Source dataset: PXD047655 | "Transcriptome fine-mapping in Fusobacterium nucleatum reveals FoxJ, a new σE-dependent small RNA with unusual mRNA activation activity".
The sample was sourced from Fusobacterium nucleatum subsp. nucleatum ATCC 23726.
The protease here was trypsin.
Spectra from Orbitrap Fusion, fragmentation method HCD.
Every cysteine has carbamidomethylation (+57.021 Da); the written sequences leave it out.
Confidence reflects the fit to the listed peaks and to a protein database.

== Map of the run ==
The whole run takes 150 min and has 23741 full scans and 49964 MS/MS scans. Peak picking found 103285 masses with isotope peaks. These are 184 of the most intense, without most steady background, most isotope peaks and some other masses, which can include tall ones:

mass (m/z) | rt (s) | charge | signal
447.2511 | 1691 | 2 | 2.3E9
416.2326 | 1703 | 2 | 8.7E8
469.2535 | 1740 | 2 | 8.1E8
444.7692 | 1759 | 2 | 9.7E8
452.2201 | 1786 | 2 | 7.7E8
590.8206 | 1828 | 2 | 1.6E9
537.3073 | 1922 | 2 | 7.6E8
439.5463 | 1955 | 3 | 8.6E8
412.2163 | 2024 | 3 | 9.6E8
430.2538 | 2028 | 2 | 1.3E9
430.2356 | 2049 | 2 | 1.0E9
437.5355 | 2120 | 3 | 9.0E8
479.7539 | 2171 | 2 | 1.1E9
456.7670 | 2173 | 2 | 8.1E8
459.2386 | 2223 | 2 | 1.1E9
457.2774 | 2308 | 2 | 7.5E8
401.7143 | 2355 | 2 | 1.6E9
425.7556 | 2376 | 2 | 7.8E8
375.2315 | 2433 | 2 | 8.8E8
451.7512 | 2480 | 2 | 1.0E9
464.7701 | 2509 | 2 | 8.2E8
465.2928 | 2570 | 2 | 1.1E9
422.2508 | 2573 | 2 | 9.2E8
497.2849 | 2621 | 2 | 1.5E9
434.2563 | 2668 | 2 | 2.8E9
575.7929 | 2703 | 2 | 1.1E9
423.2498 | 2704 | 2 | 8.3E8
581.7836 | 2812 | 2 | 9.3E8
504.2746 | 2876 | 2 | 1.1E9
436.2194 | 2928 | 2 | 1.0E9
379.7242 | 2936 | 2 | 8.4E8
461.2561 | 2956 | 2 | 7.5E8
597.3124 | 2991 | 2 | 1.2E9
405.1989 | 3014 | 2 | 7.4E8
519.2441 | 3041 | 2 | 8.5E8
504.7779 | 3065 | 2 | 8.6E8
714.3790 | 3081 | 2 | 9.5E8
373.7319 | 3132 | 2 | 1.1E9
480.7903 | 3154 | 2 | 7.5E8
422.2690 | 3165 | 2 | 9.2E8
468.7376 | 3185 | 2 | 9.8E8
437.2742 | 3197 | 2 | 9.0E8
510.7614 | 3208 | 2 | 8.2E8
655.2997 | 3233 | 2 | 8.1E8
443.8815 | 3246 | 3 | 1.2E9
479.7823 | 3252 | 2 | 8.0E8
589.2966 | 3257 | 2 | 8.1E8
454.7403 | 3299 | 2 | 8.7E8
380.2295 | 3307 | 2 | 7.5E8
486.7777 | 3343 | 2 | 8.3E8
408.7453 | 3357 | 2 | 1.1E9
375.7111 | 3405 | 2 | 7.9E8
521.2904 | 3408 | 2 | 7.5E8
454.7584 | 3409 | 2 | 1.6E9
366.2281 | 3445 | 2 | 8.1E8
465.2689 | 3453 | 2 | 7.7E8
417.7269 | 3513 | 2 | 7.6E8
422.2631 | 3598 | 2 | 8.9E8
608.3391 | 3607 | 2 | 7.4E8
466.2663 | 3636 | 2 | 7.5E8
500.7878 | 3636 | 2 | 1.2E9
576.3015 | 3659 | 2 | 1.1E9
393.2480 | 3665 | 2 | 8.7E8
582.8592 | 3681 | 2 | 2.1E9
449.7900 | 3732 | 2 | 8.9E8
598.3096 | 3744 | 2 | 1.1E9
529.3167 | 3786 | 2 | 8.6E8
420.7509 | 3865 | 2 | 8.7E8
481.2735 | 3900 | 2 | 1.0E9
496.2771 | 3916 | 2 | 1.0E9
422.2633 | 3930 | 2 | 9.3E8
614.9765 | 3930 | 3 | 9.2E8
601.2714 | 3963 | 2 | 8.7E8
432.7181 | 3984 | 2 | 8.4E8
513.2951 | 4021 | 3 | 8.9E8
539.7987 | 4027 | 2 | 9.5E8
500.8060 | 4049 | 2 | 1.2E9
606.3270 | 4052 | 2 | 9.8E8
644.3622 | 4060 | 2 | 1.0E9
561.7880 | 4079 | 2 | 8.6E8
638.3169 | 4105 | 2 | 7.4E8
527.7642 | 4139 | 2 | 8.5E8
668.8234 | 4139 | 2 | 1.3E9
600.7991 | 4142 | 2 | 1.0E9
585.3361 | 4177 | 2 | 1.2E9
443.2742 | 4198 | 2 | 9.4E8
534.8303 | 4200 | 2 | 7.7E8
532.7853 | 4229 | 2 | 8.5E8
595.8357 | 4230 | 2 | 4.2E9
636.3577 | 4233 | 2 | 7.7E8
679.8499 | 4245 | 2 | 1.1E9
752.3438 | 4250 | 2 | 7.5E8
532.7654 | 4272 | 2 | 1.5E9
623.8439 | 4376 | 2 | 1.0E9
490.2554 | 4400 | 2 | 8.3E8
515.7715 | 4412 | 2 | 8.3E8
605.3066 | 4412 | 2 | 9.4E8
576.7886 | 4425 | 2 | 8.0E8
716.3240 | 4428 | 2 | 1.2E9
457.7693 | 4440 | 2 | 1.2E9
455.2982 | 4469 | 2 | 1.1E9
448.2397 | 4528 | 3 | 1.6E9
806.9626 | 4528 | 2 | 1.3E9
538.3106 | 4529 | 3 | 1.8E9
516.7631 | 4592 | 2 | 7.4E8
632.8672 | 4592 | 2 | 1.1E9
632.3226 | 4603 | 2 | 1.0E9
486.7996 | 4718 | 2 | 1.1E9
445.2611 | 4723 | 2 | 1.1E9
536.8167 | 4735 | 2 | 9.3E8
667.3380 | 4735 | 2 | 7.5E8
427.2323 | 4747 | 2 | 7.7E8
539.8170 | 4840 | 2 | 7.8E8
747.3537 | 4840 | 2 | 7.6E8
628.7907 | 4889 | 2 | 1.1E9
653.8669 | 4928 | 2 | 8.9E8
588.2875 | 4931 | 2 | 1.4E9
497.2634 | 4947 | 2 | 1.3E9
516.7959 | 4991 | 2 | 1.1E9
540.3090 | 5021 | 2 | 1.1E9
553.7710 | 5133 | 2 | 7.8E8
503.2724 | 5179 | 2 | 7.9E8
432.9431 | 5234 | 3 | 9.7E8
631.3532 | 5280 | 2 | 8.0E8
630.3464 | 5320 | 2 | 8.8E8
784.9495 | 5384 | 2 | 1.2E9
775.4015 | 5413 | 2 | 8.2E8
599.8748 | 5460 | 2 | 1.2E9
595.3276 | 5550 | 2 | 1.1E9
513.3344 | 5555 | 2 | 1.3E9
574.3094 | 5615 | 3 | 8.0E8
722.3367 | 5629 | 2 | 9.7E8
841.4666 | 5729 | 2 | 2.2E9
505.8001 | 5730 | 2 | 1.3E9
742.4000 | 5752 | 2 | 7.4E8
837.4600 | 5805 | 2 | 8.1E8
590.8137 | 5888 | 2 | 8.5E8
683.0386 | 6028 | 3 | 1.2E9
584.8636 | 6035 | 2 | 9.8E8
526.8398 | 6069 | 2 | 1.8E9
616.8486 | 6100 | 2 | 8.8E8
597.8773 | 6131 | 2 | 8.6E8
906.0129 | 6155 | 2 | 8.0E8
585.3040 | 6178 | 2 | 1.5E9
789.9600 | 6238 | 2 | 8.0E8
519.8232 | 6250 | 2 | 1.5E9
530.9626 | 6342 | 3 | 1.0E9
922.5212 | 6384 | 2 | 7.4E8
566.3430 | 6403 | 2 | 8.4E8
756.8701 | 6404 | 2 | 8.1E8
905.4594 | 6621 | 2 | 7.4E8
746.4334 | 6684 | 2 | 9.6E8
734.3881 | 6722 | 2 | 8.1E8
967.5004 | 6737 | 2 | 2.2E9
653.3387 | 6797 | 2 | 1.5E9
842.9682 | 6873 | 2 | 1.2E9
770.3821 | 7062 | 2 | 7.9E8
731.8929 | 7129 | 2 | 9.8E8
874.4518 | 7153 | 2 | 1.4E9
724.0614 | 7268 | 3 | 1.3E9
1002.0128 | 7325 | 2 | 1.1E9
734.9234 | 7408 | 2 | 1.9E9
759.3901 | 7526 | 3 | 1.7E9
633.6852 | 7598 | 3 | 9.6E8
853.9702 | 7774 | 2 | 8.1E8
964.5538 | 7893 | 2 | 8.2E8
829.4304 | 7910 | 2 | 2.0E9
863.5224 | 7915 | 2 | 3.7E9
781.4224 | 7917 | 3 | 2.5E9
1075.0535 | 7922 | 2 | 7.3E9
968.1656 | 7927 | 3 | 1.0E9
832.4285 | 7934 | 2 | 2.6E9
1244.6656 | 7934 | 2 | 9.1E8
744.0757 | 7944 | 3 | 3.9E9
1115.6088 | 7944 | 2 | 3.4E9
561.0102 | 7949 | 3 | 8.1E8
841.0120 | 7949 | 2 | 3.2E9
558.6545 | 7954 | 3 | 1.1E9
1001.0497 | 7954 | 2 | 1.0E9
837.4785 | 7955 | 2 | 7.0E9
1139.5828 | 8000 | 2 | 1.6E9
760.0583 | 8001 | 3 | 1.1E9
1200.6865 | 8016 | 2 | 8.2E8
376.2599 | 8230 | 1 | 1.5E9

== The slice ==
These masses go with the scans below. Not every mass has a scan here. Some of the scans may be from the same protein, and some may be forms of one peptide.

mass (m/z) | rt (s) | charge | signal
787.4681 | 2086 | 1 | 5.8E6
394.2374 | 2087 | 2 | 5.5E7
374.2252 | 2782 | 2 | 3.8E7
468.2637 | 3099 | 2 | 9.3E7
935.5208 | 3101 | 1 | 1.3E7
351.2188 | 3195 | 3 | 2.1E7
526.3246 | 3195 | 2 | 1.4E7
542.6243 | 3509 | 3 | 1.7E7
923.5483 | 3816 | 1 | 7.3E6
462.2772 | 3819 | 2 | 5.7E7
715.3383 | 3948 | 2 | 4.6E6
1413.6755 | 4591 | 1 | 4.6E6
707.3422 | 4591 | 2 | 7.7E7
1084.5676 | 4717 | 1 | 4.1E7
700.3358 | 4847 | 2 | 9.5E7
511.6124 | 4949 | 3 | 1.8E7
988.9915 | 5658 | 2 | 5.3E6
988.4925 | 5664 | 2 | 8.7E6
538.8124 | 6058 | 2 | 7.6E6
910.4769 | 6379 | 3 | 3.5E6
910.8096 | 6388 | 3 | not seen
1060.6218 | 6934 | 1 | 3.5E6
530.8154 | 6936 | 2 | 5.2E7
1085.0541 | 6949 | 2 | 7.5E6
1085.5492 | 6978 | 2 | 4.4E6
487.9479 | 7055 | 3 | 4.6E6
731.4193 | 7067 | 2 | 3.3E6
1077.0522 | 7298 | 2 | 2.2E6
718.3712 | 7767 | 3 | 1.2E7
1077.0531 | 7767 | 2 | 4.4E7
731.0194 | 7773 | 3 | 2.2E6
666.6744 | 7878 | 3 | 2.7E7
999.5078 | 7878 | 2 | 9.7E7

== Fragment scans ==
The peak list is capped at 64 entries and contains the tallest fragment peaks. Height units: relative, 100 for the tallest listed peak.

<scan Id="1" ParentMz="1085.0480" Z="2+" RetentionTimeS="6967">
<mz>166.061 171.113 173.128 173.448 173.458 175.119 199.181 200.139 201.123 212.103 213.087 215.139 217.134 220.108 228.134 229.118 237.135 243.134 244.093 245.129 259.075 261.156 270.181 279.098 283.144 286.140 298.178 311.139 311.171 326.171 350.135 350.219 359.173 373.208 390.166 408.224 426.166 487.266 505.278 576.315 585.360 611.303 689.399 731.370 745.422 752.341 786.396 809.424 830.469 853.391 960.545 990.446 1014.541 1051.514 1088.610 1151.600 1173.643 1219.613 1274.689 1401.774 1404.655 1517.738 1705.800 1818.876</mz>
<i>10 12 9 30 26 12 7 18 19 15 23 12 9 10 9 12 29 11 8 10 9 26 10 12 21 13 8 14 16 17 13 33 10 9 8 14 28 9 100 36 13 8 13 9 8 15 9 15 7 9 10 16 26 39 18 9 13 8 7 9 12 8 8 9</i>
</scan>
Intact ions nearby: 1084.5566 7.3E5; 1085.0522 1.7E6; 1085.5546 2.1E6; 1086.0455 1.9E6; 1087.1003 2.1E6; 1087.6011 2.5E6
Ion assignments:
261.156  y3
408.224  y4
505.278  y5
576.315  y6
689.399  y7
960.545  y10
1088.610  y12
171.113  b2
270.181  b3
228.134  internal-VGA
350.135  internal-FDS
359.173  internal-PFGG
Likeliest peptide: GLVEM[Oxidation]FDSSVGAGTILAPFGGK (confidence 0.90)
Source protein: Phosphoribosylformylglycinamidine synthase (purL, D5RA32)
Likely also present: VHLLGMLTEAIHTPFMSDR (2+, m/z 1084.55): y1 175.119, b2 237.135, b3 350.219, y6 752.341, y7 853.391, y8 990.446, y12 1404.655, y13 1517.738, y15 1705.800

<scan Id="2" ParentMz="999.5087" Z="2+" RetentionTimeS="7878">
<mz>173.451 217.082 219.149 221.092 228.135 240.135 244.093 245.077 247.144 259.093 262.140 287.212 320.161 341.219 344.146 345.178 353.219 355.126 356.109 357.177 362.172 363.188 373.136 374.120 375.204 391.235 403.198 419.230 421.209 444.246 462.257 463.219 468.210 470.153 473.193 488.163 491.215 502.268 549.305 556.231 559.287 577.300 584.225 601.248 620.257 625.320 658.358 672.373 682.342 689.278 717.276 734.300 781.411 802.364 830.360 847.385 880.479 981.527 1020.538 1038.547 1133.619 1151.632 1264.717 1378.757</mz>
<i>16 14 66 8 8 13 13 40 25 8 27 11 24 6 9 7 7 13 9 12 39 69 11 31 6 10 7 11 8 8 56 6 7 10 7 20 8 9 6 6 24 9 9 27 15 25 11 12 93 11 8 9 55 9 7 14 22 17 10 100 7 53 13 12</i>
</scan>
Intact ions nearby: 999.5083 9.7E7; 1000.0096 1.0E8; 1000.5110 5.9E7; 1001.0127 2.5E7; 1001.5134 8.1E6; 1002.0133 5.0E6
Ion assignments:
262.140  y2
363.188  y3
462.257  y4
625.320  y5
682.342  y6
781.411  y7
880.479  y8
981.527  y9
1038.547  y10
1151.632  y11
1264.717  y12
1378.757  y13
247.144  b2
362.172  b3
491.215  b4
620.257  b5
734.300  b6
847.385  b7
345.178  y3-18
444.246  y4-18
1020.538  y10-18
1133.619  y11-18
717.276  b6-17
830.360  b7-17
219.149  a2
463.219  a4
217.082  internal-TD
221.092  internal-GY
228.135  internal-NL
244.093  internal-EN
245.077  internal-DE
259.093  internal-EE
320.161  internal-VGY
341.219  internal-NLL
344.146  internal-VDE
355.126  internal-EEN-18
356.109  internal-DEE-18
357.177  internal-ENL
373.136  internal-EEN
374.120  internal-DEE
419.230  internal-VVGY
421.209  internal-GYVT
488.163  internal-DEEN
Likeliest peptide: FVDEENLLGTVVGYVTDK (confidence 0.99)
Source protein: Phosphoribosylformylglycinamidine synthase (purL, D5RA32)

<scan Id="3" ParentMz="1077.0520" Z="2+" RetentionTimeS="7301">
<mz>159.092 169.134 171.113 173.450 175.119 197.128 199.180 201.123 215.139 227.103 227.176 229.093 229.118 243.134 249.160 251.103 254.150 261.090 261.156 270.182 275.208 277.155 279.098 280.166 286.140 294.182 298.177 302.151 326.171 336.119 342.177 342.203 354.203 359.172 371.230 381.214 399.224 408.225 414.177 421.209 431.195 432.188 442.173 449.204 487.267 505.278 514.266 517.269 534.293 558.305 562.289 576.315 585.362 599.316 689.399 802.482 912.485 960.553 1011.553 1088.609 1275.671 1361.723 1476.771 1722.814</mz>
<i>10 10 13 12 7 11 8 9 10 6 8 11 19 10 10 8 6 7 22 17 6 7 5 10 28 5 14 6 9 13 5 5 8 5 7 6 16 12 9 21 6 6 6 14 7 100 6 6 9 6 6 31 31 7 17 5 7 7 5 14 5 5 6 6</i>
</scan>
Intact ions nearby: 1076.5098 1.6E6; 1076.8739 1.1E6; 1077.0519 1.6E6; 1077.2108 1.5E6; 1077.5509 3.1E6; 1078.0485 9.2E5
Relative to scan 1, this peptide measures about 15.99 Da lighter. Shared peaks include that scan's b3, y3, y4, y5, y6, y7, y10 and y12.
Ion assignments:
261.156  y3
408.225  y4
505.278  y5
576.315  y6
689.399  y7
802.482  y8
960.553  y10
1088.609  y12
1476.771  y16
171.113  b2
270.182  b3
399.224  b4
381.214  b4-18
371.230  a4
302.151  internal-PFG
342.203  internal-LVE
359.172  internal-PFGG
Likeliest peptide: GLVEMFDSSVGAGTILAPFGGK (confidence 0.99)
Source protein: Phosphoribosylformylglycinamidine synthase (purL, D5RA32)

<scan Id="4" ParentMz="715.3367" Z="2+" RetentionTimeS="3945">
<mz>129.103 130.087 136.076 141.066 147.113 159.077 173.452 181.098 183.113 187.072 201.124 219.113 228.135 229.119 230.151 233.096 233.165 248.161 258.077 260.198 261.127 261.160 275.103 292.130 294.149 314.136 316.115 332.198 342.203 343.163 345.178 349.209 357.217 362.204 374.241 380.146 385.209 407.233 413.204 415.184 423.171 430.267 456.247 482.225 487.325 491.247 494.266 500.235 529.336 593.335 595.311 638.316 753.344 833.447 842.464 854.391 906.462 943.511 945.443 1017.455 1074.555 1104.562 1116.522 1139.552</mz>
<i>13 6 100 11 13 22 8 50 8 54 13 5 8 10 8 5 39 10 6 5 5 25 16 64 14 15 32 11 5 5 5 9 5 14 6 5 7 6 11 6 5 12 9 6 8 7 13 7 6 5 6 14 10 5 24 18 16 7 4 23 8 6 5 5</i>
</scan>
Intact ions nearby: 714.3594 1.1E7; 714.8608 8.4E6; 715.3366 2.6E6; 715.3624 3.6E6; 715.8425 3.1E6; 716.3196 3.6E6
Ion assignments:
147.113  y1
294.149  y2
407.233  y3
494.266  y4
593.335  y5
906.462  y8
292.130  b2
423.171  b3
129.103  y1-18
130.087  y1-17
230.151  y2-64
430.267  y4-64
529.336  y5-64
842.464  y8-64
943.511  y9-64
1074.555  y10-64
275.103  b2-17
314.136  internal-PTD
413.204  internal-PTDV
415.184  internal-TPTD
500.235  internal-PTDVS
136.076  Y immonium
Likeliest peptide: YQMTPTDVSIM[Oxidation]K (confidence 0.99)
Source protein: Phosphoribosylformylglycinamidine synthase (purL, D5RA32)

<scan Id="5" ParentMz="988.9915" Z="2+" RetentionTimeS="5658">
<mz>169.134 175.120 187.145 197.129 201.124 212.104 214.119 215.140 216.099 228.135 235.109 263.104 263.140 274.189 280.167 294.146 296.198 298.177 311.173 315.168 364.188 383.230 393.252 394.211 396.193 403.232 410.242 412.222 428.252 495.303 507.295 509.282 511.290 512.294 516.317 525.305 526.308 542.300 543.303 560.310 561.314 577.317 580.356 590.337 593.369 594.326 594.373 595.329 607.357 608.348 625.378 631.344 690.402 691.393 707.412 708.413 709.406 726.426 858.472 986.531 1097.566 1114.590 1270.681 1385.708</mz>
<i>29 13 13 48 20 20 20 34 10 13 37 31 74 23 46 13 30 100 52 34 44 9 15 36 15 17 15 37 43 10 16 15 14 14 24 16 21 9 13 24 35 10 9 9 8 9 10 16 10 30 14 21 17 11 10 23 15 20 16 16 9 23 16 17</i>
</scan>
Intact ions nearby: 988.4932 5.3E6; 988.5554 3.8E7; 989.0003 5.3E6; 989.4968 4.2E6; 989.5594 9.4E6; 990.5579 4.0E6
Ion assignments:
175.120  y1
274.189  y2
403.232  y3
516.317  y4
631.344  y5
858.472  y7
986.531  y8
1114.590  y9
1270.681  y11
1385.708  y12
263.104  b2
1097.566  y9-17
235.109  a2
Likeliest peptide: DFLNTN[Deamidated]GVQQNIDIEVR via the M+1 peak (confidence 0.90)
Source protein: Phosphoribosylformylglycinamidine synthase (purL, D5RA32)

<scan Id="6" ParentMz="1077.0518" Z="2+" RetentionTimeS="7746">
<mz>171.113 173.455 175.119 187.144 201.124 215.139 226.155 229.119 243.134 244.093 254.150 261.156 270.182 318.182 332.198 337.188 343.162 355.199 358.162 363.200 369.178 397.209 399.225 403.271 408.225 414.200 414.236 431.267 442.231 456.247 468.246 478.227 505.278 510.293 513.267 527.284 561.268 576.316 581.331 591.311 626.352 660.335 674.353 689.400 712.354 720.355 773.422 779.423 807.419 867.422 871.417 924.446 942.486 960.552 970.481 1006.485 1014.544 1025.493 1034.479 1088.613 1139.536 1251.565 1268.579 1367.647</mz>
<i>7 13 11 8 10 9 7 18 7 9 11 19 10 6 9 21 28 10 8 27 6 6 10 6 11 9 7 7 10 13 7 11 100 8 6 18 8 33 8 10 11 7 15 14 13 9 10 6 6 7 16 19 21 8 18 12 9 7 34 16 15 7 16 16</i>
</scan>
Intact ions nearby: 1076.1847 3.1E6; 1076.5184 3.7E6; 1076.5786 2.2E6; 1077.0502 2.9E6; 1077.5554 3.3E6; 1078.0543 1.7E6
Same precursor as scan 3, but 7 min later. The peaks in common include scan 3's b4, y3, y4, y5, y6, y7, y10 and y12.
Ion assignments:
261.156  y3
408.225  y4
505.278  y5
576.316  y6
689.400  y7
960.552  y10
1088.613  y12
171.113  b2
270.182  b3
399.225  b4
Likeliest peptide: GLVEMFDSSVGAGTILAPFGGK (confidence 0.90)
Source protein: Phosphoribosylformylglycinamidine synthase (purL, D5RA32)
Likely also present: RM[Oxidation]YLAGYYPGVTIEDIVENTGFEIDTSR (3+, m/z 1075.85): y1 175.119, y3 363.200, y4 478.227, y5 591.311, y6 720.355, y7 867.422, b7 871.417, y8 924.446, y9 1025.493, b8 1034.479, y10 1139.536, y11 1268.579, y12 1367.647

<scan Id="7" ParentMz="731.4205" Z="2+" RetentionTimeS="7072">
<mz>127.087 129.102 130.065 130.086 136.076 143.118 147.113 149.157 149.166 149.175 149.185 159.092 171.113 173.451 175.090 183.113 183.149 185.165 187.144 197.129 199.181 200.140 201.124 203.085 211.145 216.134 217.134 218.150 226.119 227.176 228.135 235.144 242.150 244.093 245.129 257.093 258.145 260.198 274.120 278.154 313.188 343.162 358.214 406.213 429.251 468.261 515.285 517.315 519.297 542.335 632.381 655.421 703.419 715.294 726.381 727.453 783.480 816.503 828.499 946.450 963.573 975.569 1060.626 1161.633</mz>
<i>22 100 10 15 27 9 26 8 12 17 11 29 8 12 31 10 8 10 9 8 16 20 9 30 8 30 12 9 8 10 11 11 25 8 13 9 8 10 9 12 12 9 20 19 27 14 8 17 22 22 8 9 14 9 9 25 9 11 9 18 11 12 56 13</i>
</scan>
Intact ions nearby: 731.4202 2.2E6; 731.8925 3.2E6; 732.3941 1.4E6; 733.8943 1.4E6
Ion assignments:
147.113  y1
278.154  y2
406.213  y4
519.297  y5
632.381  y6
703.419  y7
816.503  y8
963.573  y9
1060.626  y10
274.120  b2
129.102  y1-18
130.086  y1-17
242.150  internal-LGA
313.188  internal-SKP
358.214  internal-PFL
429.251  internal-PFLA
542.335  internal-PFLAL
655.421  internal-PFLALL
159.092  W immonium
Likeliest peptide: WSKPFLALLGAMK (confidence 0.99)
Source protein: Phosphoribosylformylglycinamidine synthase (purL, D5RA32)
Likely also present: AMVDAFTPIWALK (2+, m/z 731.89): b2 203.085, y2 260.198, y4 517.315, y6 727.453, y7 828.499, y8 975.569, y10 1161.633

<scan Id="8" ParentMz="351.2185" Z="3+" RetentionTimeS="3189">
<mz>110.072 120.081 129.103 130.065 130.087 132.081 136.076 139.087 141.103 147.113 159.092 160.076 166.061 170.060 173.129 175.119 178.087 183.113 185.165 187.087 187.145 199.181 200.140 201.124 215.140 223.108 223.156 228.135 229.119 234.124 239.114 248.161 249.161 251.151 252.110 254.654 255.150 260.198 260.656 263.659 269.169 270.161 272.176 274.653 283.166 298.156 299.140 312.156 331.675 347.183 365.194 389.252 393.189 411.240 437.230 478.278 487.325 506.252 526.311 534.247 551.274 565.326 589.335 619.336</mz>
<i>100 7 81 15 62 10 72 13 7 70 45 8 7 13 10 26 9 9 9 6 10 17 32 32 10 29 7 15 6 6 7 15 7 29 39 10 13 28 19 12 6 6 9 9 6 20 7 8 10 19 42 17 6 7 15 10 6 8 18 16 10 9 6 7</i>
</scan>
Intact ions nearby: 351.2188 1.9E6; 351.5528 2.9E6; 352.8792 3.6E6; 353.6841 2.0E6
Ion assignments:
147.113  y1
260.198  y2
187.145  y3^2
487.325  y4
565.326  b4
283.166  b4^2
129.103  y1-18
130.087  y1-17
298.156  b2-17
411.240  b3-17
274.653  b4-17^2
331.675  b5-17^2
365.194  internal-LHN
437.230  internal-WLH
478.278  internal-LHNI
551.274  internal-WLHN
110.072  H immonium
159.092  W immonium
Likeliest peptide: KWLHNIIK (confidence 0.95)
Source protein: Phosphoribosylformylglycinamidine synthase (purL, D5RA32)

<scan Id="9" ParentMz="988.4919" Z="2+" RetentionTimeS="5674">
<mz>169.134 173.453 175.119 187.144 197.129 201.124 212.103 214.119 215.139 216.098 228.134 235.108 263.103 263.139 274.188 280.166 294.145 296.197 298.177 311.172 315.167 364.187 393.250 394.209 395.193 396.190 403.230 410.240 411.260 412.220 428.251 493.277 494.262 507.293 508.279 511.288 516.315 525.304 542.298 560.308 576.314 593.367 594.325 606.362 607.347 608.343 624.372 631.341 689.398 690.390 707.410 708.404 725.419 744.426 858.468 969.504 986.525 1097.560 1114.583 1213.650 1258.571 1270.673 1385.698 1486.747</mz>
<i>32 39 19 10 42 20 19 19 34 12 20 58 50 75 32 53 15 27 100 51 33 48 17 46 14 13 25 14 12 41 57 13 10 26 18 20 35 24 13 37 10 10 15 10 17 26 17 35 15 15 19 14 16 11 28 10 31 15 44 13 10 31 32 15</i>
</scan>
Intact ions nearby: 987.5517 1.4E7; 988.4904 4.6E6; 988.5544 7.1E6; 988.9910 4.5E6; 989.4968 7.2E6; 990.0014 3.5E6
Ion assignments:
175.119  y1
274.188  y2
403.230  y3
516.315  y4
631.341  y5
744.426  y6
858.468  y7
986.525  y8
1114.583  y9
1213.650  y10
1270.673  y11
1385.698  y12
1486.747  y13
263.103  b2
969.504  y8-17
1097.560  y9-17
235.108  a2
Likeliest peptide: DFLNTN[Deamidated]GVQQNIDIEVR (confidence 0.99)
Source protein: Phosphoribosylformylglycinamidine synthase (purL, D5RA32)

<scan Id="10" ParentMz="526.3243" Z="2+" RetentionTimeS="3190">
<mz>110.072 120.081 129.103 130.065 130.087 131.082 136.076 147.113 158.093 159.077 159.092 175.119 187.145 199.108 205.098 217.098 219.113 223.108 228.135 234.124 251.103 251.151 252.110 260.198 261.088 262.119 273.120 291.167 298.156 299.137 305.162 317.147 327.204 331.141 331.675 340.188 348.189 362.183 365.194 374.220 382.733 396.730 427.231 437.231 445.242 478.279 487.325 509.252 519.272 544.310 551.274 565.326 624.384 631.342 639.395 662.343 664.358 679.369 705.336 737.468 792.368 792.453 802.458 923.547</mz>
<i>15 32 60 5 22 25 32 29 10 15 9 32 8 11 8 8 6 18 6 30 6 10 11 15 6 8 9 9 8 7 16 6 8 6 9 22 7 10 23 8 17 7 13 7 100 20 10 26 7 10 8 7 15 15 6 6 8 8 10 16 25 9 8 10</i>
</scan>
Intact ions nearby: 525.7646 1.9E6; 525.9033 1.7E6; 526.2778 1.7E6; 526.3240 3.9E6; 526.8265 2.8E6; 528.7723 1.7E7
The same neutral mass as scan 8, in a different charge state and at about the same time. The peaks in common include scan 8's b4, y1, y2 and y4.
Ion assignments:
147.113  y1
260.198  y2
487.325  y4
624.384  y5
737.468  y6
923.547  y7
565.326  b4
679.369  b5
340.188  b5^2
792.453  b6
396.730  b6^2
129.103  y1-18
130.087  y1-17
298.156  b2-17
662.343  b5-17
331.675  b5-17^2
365.194  internal-LHN
437.231  internal-WLH
478.279  internal-LHNI
551.274  internal-WLHN
110.072  H immonium
159.092  W immonium
Likeliest peptide: KWLHNIIK (confidence 0.99)
Source protein: Phosphoribosylformylglycinamidine synthase (purL, D5RA32)
Likely also present: SANFSVPGSGK (2+, m/z 525.76): b2 159.077, b3 273.120, y3 291.167, y4 348.189, y5 445.242, y6 544.310, y7 631.342

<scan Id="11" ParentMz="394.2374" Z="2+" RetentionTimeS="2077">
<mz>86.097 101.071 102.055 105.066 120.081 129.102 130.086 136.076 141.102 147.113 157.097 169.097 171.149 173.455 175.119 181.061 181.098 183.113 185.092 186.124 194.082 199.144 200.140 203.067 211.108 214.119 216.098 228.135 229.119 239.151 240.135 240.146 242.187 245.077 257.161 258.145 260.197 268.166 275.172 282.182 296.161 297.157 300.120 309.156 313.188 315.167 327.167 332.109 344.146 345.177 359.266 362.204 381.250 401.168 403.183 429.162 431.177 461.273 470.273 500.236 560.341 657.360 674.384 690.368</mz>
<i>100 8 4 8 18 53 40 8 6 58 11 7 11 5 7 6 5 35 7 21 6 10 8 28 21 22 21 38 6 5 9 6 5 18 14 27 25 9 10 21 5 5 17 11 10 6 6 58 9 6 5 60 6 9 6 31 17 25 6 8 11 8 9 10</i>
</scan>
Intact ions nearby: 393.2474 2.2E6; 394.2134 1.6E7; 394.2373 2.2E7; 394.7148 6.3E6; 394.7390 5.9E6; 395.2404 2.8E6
Ion assignments:
147.113  y1
275.172  y2
362.204  y3
461.273  y4
560.341  y5
674.384  y6
228.135  b2
129.102  y1-18
130.086  y1-17
257.161  y2-18
258.145  y2-17
345.177  y3-17
657.360  y6-17
211.108  b2-17
200.140  a2
297.157  internal-VSQ-18
313.188  internal-NVV
315.167  internal-VSQ
86.097  L/I immonium
101.071  Q immonium
Likeliest peptide: LNVVSQK (confidence 0.99)
Source protein: Phosphoribosylformylglycinamidine synthase (purL, D5RA32)

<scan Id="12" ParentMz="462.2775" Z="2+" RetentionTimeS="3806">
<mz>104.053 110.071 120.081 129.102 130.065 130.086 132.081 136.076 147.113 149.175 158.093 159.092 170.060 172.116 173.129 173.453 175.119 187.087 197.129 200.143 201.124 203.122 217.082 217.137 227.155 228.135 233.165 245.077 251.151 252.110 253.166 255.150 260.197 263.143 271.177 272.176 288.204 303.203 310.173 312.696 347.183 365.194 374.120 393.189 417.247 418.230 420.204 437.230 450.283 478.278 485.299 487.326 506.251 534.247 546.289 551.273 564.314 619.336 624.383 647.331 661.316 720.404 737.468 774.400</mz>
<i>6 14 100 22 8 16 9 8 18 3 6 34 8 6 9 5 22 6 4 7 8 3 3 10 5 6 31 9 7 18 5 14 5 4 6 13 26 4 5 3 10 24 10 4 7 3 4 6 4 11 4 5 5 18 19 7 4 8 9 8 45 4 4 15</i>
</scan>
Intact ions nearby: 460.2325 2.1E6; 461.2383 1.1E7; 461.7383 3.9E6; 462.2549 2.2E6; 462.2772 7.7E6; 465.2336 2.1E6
Relative to scan 8, the neutral mass is about 128.09 Da lighter. Shared peaks include scan 8's y1, y2 and y4. Shifted by that mass: scan 8's b4 to 437.230 (b3 here).
Ion assignments:
147.113  y1
260.197  y2
487.326  y4
624.383  y5
312.696  y5^2
737.468  y6
437.230  b3
551.273  b4
129.102  y1-18
130.086  y1-17
534.247  b4-17
647.331  b5-17
272.176  a2
365.194  internal-LHN
478.278  internal-LHNI
110.071  H immonium
159.092  W immonium
Likeliest peptide: WLHNIIK (confidence 0.99)
Source protein: Phosphoribosylformylglycinamidine synthase (purL, D5RA32)

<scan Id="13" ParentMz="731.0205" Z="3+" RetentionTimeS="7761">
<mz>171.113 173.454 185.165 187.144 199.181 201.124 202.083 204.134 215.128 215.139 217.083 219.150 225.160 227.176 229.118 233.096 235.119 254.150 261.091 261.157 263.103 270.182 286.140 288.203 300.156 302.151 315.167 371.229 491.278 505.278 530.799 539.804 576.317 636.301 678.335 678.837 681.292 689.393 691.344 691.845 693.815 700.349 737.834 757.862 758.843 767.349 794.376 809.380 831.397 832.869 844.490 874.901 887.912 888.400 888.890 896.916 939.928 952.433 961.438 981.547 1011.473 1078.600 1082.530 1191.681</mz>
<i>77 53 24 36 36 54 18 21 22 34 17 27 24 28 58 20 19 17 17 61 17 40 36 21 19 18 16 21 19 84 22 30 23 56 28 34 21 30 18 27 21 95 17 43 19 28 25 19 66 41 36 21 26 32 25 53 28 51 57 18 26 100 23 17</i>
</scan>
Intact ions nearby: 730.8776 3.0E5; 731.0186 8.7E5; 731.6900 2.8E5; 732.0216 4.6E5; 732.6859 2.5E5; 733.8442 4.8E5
Ion assignments:
204.134  y2
261.157  y3
505.278  y5
576.317  y6
689.393  y7
757.862  y16^2
831.397  y17^2
896.916  y18^2
961.438  y19^2
171.113  b2
270.182  b3
887.912  y18-18^2
888.400  y18-17^2
952.433  y19-18^2
302.151  internal-PFG
315.167  internal-SVGA
Likeliest peptide: GLVEMFDSSVGAGTILAPFGGK + a calcium ion in place of two protons (+37.947 Da) (site open) (confidence 0.40); another sequence or form (confidence 0.60)
Source protein: Phosphoribosylformylglycinamidine synthase (purL, D5RA32), if the peptide is right

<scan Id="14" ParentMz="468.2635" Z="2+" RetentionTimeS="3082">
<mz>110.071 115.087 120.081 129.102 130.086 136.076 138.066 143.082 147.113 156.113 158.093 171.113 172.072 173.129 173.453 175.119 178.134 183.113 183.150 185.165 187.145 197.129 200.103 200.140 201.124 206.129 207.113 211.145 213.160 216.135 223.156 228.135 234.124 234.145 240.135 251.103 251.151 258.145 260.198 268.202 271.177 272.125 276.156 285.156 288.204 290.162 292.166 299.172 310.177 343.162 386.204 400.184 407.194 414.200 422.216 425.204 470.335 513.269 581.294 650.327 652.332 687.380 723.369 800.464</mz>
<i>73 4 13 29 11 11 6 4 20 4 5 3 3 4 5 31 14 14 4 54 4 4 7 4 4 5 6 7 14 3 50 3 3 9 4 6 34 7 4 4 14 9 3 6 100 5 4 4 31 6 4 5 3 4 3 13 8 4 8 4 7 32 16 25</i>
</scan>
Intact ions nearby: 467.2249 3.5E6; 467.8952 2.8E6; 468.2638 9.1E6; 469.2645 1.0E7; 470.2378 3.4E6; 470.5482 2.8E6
Ion assignments:
147.113  y1
310.177  y2
425.204  y3
581.294  y5
652.332  y6
723.369  y7
213.160  b2
129.102  y1-18
130.086  y1-17
292.166  y2-18
407.194  y3-18
185.165  a2
200.103  internal-AAG
228.135  internal-AGV
272.125  internal-GVD
299.172  internal-VAAG
343.162  internal-AGVD
136.076  Y immonium
Likeliest peptide: LVAAGVDYK (confidence 0.99)
Source protein: Phosphoribosylformylglycinamidine synthase (purL, D5RA32)

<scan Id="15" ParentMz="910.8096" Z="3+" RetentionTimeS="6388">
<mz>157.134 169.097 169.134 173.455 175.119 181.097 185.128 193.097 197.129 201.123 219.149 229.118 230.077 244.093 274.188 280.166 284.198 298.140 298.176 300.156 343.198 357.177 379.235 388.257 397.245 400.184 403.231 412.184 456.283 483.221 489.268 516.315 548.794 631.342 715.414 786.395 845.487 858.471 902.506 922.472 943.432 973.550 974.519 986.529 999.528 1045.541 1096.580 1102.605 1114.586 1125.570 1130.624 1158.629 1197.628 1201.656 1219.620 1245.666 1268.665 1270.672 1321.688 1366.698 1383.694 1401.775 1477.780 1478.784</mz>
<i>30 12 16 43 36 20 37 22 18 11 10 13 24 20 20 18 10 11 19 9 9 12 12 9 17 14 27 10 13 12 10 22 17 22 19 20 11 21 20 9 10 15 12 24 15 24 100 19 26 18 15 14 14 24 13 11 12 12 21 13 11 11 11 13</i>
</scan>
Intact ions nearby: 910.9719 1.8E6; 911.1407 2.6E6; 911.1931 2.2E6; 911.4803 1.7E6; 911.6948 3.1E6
Relative to scan 9, the neutral mass is about 754.44 Da heavier. Shared peaks include that scan's y2, y3, y4, y5, y7, y8, y9 and y11.
Ion assignments:
175.119  y1
274.188  y2
403.231  y3
516.315  y4
631.342  y5
858.471  y7
986.529  y8
1114.586  y9
1270.672  y11
185.128  b2
284.198  b3
1130.624  b10
1096.580  y9-18
548.794  y9-18^2
922.472  y16-17^2
1321.688  y23-17^2
999.528  b9-18
157.134  a2
400.184  internal-N[Deamidated]GVQ
Likeliest peptide: AIVDISRDFLNTN[Deamidated]GVQQNIDIEVR (confidence 0.55); AIVDISRDFLN[Deamidated]TNGVQQNIDIEVR (confidence 0.35); AIVDISRDFLNTNGVQQNIDIEVR via the M+1 peak (confidence 0.05)
Source protein: Phosphoribosylformylglycinamidine synthase (purL, D5RA32)

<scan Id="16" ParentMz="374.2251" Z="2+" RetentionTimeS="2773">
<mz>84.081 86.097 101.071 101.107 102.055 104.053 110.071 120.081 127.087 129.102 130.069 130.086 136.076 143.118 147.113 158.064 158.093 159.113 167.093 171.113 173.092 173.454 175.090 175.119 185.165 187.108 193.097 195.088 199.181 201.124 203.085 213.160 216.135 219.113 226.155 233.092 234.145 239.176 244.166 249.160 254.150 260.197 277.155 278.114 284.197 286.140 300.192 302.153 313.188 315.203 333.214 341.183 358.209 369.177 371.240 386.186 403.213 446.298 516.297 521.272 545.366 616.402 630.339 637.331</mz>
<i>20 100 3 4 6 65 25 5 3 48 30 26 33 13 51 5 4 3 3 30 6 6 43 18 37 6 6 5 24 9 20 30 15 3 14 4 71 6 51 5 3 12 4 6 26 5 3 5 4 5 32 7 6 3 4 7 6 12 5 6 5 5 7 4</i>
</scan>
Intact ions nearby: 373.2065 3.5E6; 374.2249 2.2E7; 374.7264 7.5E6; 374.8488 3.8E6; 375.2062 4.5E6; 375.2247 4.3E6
Ion assignments:
147.113  y1
234.145  y2
333.214  y3
446.298  y4
545.366  y5
616.402  y6
203.085  b2
302.153  b3
129.102  y1-18
130.086  y1-17
216.135  y2-18
315.203  y3-18
300.192  y6-17^2
175.090  a2
143.118  internal-AV-28
159.113  internal-VS-28
171.113  internal-AV
185.165  internal-VI-28
187.108  internal-VS
213.160  internal-VI
284.197  internal-AVI
84.081  K-17 immonium
86.097  L/I immonium
101.107  K immonium
104.053  M immonium
Likeliest peptide: MAVIVSK (confidence 0.99)
Source protein: Phosphoribosylformylglycinamidine synthase (purL, D5RA32)

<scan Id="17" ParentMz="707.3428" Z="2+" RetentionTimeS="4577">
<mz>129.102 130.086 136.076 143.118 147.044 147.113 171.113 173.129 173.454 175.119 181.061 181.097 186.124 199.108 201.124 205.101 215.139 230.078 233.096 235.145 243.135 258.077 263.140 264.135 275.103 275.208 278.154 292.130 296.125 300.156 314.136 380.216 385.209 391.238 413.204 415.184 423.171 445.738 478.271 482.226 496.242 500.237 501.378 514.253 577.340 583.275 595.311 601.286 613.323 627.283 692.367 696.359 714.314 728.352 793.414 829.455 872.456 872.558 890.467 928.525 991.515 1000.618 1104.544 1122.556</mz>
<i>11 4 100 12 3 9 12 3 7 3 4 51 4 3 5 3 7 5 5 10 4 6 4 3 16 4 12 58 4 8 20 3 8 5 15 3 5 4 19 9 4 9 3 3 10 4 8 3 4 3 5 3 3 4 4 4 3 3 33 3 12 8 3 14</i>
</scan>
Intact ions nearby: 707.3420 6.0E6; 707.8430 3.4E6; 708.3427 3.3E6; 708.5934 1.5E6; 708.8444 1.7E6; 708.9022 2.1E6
Compared with scan 4, the neutral mass is about 15.99 Da lighter. Shared peaks include scan 4's b2, b3 and y1. Shifted by that mass: scan 4's y2 to 278.154, y3 to 391.238, y4 to 478.271, y5 to 577.340, y8 to 890.467.
Ion assignments:
147.113  y1
278.154  y2
391.238  y3
478.271  y4
577.340  y5
692.367  y6
793.414  y7
890.467  y8
445.738  y8^2
991.515  y9
1122.556  y10
292.130  b2
423.171  b3
129.102  y1-18
130.086  y1-17
872.456  y8-18
1104.544  y10-18
275.103  b2-17
264.135  a2
171.113  internal-TP-28
173.129  internal-SI-28
181.097  internal-TP-18
199.108  internal-TP
201.124  internal-SI
205.101  internal-MT-28
233.096  internal-MT
296.125  internal-PTD-18
300.156  internal-TPT
314.136  internal-PTD
413.204  internal-PTDV
415.184  internal-TPTD
500.237  internal-PTDVS
613.323  internal-PTDVSI
136.076  Y immonium
Likeliest peptide: YQMTPTDVSIMK (confidence 0.99)
Source protein: Phosphoribosylformylglycinamidine synthase (purL, D5RA32)

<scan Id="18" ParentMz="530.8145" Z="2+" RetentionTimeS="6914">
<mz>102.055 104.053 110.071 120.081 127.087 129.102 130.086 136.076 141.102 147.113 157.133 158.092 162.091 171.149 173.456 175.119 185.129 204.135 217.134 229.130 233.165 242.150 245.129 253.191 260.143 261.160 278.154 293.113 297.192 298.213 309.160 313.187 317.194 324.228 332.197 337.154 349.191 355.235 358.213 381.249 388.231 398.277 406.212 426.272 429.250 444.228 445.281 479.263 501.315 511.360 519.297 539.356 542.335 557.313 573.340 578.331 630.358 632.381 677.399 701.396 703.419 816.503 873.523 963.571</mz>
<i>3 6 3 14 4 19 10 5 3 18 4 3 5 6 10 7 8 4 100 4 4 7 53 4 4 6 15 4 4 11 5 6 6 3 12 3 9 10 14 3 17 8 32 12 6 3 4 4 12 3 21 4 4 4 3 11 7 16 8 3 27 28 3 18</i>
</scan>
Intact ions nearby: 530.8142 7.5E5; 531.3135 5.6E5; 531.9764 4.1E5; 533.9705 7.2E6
Against scan 7, this peptide measures about 401.21 Da lighter. Recurring here: that scan's y1, y2, y4, y5, y6, y7, y8 and y9.
Ion assignments:
147.113  y1
278.154  y2
349.191  y3
406.212  y4
519.297  y5
632.381  y6
703.419  y7
816.503  y8
963.571  y9
245.129  b2
358.213  b3
429.250  b4
542.335  b5
129.102  y1-18
130.086  y1-17
260.143  y2-18
217.134  a2
157.133  internal-LA-28
185.129  internal-LA
233.165  internal-FL-28
242.150  internal-LGA
261.160  internal-FL
298.213  internal-LAL
332.197  internal-FLA
355.235  internal-ALLG
445.281  internal-FLAL
104.053  M immonium
120.081  F immonium
Likeliest peptide: PFLALLGAMK (confidence 0.99)
Source protein: Phosphoribosylformylglycinamidine synthase (purL, D5RA32)

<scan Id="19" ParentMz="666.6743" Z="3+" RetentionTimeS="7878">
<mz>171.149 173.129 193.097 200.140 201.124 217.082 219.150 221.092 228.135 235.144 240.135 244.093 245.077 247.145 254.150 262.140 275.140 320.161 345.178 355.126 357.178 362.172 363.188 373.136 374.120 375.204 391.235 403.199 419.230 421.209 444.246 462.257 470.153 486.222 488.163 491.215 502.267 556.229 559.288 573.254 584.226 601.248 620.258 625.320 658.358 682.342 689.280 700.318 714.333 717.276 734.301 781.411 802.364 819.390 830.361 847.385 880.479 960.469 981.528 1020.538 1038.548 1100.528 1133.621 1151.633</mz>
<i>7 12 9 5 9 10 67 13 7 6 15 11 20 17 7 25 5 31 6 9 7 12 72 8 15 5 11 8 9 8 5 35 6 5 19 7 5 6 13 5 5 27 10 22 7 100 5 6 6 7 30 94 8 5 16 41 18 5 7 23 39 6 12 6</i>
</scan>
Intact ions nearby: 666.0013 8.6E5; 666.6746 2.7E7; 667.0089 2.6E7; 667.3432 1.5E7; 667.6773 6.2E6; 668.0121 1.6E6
Same neutral mass as scan 2, in a different charge state and at about the same time. Recurring here: scan 2's y4, y5, y6, y7, y8, y9, y10 and y11.
Ion assignments:
262.140  y2
363.188  y3
462.257  y4
625.320  y5
682.342  y6
781.411  y7
880.479  y8
981.528  y9
1038.548  y10
1151.633  y11
247.145  b2
362.172  b3
491.215  b4
620.258  b5
734.301  b6
847.385  b7
960.469  b8
345.178  y3-18
444.246  y4-18
1020.538  y10-18
1133.621  y11-18
717.276  b6-17
830.361  b7-17
1100.528  b10-18
219.150  a2
819.390  a7
173.129  internal-TV-28
193.097  internal-GY-28
200.140  internal-NL-28
201.124  internal-TV
217.082  internal-TD
221.092  internal-GY
228.135  internal-NL
244.093  internal-EN
245.077  internal-DE
320.161  internal-VGY
355.126  internal-EEN-18
357.178  internal-ENL
373.136  internal-EEN
374.120  internal-DEE
419.230  internal-VVGY
421.209  internal-GYVT
486.222  internal-EENL
488.163  internal-DEEN
Likeliest peptide: FVDEENLLGTVVGYVTDK (confidence 0.99)
Source protein: Phosphoribosylformylglycinamidine synthase (purL, D5RA32)

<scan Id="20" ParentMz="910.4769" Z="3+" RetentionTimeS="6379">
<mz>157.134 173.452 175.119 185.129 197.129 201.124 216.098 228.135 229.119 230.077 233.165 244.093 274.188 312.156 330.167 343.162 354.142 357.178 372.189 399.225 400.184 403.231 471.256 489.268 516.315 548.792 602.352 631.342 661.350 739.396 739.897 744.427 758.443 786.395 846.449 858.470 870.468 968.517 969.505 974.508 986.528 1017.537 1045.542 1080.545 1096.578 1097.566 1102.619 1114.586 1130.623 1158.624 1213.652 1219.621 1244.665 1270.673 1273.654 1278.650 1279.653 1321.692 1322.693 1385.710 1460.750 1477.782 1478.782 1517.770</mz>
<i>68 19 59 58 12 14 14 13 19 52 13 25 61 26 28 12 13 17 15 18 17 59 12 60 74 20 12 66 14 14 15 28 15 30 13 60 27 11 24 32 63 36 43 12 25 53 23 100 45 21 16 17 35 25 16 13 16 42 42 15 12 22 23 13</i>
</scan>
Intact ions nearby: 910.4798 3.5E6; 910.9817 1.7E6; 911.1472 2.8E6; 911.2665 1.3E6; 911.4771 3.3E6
Against scan 9, the neutral mass is about 753.44 Da heavier. Shared peaks include scan 9's y4, y5, y6, y7, y8, y9, y10 and y11.
Ion assignments:
175.119  y1
274.188  y2
403.231  y3
516.315  y4
631.342  y5
744.427  y6
858.470  y7
986.528  y8
1114.586  y9
1213.652  y10
1270.673  y11
185.129  b2
399.225  b4
870.468  b8
1017.537  b9
1130.623  b10
1244.665  b11
968.517  y8-18
969.505  y8-17
1096.578  y9-18
1097.566  y9-17
548.792  y9-18^2
1219.621  b22-18^2
157.134  a2
201.124  internal-IS
216.098  internal-NT
228.135  internal-LN
343.162  internal-NID
372.189  internal-TNGV
Likeliest peptide: AIVDISRDFLNTNGVQQNIDIEVR (confidence 0.99)
Source protein: Phosphoribosylformylglycinamidine synthase (purL, D5RA32)
Likely also present: IDTLVGCFGVGVIPTGSK (2+, m/z 910.49): b2 229.119, b3 330.167, y5 489.268, y6 602.352, y8 758.443, y13 1278.650

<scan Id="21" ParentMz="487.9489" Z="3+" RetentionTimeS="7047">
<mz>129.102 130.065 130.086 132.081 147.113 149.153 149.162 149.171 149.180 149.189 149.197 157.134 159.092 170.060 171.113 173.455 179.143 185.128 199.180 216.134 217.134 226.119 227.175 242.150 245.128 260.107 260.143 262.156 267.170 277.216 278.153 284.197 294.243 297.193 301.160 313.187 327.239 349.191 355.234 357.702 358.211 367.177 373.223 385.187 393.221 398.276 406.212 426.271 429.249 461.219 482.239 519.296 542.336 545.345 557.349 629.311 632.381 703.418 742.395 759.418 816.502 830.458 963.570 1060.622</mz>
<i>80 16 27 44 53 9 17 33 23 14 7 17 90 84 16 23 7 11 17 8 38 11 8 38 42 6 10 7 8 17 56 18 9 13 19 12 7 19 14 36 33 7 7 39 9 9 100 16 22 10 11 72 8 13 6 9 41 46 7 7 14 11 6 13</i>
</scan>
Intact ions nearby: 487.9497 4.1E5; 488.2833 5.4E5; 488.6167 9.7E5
The same neutral mass as scan 7, in a different charge state and at about the same time. Recurring here: that scan's y2, y4, y5, y6, y7, y8, y9 and y10.
Ion assignments:
147.113  y1
278.153  y2
349.191  y3
406.212  y4
519.296  y5
632.381  y6
703.418  y7
816.502  y8
963.570  y9
1060.622  y10
759.418  b6
830.458  b7
129.102  y1-18
130.086  y1-17
260.143  y2-18
385.187  b3-17
482.239  b4-17
629.311  b5-17
742.395  b6-17
157.134  internal-LA-28
171.113  internal-LG
185.128  internal-LA
199.180  internal-LL-28
216.134  internal-SK
217.134  internal-PF-28
227.175  internal-LL
242.150  internal-LGA
245.128  internal-PF
260.107  internal-GAM
284.197  internal-LLG
313.187  internal-SKP
355.234  internal-ALLG
358.211  internal-PFL
373.223  internal-KPF
429.249  internal-PFLA
542.336  internal-PFLAL
159.092  W immonium
Likeliest peptide: WSKPFLALLGAMK (confidence 0.99)
Source protein: Phosphoribosylformylglycinamidine synthase (purL, D5RA32)

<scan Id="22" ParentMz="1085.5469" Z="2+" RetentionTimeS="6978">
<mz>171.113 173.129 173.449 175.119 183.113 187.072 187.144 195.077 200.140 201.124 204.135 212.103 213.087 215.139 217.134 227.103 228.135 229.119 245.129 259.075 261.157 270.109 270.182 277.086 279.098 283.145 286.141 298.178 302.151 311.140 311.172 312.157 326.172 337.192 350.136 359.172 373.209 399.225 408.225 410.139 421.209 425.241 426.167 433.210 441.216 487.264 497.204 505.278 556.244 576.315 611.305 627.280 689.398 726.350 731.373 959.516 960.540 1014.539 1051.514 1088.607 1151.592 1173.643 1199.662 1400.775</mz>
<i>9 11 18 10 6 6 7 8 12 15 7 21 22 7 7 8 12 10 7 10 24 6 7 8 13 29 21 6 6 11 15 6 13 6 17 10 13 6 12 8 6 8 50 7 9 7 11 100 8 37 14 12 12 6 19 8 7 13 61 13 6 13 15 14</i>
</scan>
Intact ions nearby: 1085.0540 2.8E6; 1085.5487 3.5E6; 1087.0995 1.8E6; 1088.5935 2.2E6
Ion assignments:
204.135  y2
261.157  y3
408.225  y4
505.278  y5
576.315  y6
689.398  y7
1088.607  y12
171.113  b2
270.182  b3
399.225  b4
228.135  internal-VGA
302.151  internal-PFG
350.136  internal-FDS
359.172  internal-PFGG
410.139  internal-M[Oxidation]FD
Likeliest peptide: GLVEM[Oxidation]FDSSVGAGTILAPFGGK via the M+1 peak (confidence 0.99)
Source protein: Phosphoribosylformylglycinamidine synthase (purL, D5RA32)

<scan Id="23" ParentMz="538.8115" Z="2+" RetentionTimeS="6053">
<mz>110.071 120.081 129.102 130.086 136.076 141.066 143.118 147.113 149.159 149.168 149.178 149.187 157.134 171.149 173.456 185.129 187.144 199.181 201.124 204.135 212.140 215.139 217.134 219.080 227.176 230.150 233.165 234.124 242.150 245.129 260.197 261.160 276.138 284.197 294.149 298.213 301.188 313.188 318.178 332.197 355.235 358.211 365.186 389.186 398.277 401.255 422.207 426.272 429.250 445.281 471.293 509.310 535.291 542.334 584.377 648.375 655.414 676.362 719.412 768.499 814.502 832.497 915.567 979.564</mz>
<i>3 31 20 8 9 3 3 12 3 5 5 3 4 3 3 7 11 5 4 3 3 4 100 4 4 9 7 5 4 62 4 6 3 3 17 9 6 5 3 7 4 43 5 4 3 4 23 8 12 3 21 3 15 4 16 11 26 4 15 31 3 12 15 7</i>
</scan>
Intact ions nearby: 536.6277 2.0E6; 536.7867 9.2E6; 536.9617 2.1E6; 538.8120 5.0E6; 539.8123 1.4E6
Relative to scan 18, the neutral mass is about 15.99 Da heavier. The peaks in common include that scan's b2, b3, b4, b5 and y1. Shifted by that mass: scan 18's y2 to 294.149, y3 to 365.186, y4 to 422.207, y5 to 535.291, y6 to 648.375.
Ion assignments:
147.113  y1
294.149  y2
365.186  y3
422.207  y4
535.291  y5
648.375  y6
719.412  y7
832.497  y8
979.564  y9
245.129  b2
358.211  b3
429.250  b4
542.334  b5
655.414  b6
129.102  y1-18
130.086  y1-17
230.150  y2-64
276.138  y2-18
301.188  y3-64
471.293  y5-64
584.377  y6-64
768.499  y8-64
915.567  y9-64
217.134  a2
401.255  a4
157.134  internal-LA-28
185.129  internal-LA
199.181  internal-LL-28
219.080  internal-AM[Oxidation]
227.176  internal-LL
233.165  internal-FL-28
242.150  internal-LGA
261.160  internal-FL
284.197  internal-LLG
298.213  internal-LAL
332.197  internal-FLA
355.235  internal-ALLG
389.186  internal-LGAM[Oxidation]
445.281  internal-FLAL
120.081  F immonium
Likeliest peptide: PFLALLGAM[Oxidation]K (confidence 0.99)
Source protein: Phosphoribosylformylglycinamidine synthase (purL, D5RA32)

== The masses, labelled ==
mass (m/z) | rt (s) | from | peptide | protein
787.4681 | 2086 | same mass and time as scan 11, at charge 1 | LNVVSQK | purL
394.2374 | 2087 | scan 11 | LNVVSQK | purL
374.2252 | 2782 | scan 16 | MAVIVSK | purL
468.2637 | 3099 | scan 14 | LVAAGVDYK | purL
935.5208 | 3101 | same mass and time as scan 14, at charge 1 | LVAAGVDYK | purL
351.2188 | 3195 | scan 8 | KWLHNIIK | purL
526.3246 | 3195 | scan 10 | KWLHNIIK | purL
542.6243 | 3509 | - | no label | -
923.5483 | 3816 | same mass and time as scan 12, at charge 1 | WLHNIIK | purL
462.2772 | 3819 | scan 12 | WLHNIIK | purL
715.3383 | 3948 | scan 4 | YQMTPTDVSIM[Oxidation]K | purL
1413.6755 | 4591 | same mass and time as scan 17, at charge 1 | YQMTPTDVSIMK | purL
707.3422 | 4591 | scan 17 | YQMTPTDVSIMK | purL
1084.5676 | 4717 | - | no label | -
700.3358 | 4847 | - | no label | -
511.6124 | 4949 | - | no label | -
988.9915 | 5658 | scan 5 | DFLNTN[Deamidated]GVQQNIDIEVR via the M+1 peak | purL
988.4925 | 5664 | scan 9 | DFLNTN[Deamidated]GVQQNIDIEVR | purL
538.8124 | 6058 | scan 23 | PFLALLGAM[Oxidation]K | purL
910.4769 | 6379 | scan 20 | AIVDISRDFLNTNGVQQNIDIEVR | purL
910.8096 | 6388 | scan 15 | AIVDISRDFLNTN[Deamidated]GVQQNIDIEVR (modification uncertain) | purL
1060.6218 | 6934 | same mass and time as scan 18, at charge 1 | PFLALLGAMK | purL
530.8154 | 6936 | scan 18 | PFLALLGAMK | purL
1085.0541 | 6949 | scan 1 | GLVEM[Oxidation]FDSSVGAGTILAPFGGK | purL
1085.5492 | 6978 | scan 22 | GLVEM[Oxidation]FDSSVGAGTILAPFGGK via the M+1 peak | purL
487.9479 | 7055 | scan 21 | WSKPFLALLGAMK | purL
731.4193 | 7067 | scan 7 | WSKPFLALLGAMK | purL
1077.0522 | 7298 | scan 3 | GLVEMFDSSVGAGTILAPFGGK | purL
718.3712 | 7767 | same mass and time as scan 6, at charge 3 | GLVEMFDSSVGAGTILAPFGGK | purL
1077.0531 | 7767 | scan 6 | GLVEMFDSSVGAGTILAPFGGK | purL
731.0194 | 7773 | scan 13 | GLVEMFDSSVGAGTILAPFGGK + a calcium ion in place of two protons (+37.947 Da) (site open) (only a guess) | purL, if the peptide is right
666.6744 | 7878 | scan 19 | FVDEENLLGTVVGYVTDK | purL
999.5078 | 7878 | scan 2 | FVDEENLLGTVVGYVTDK | purL

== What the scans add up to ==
- Scans 1, 2, 3, 4, 5, 6, 7, 8, 9, 10, 11, 12, 14, 15, 16, 17, 18, 19, 20, 21, 22 and 23: 12 peptides of Phosphoribosylformylglycinamidine synthase (purL, D5RA32). These scans cover residues 557-563, 572-589, 600-623, 644-692, 734-742 and 762-774 of its 1249 residues. Scan 13 may belong here too.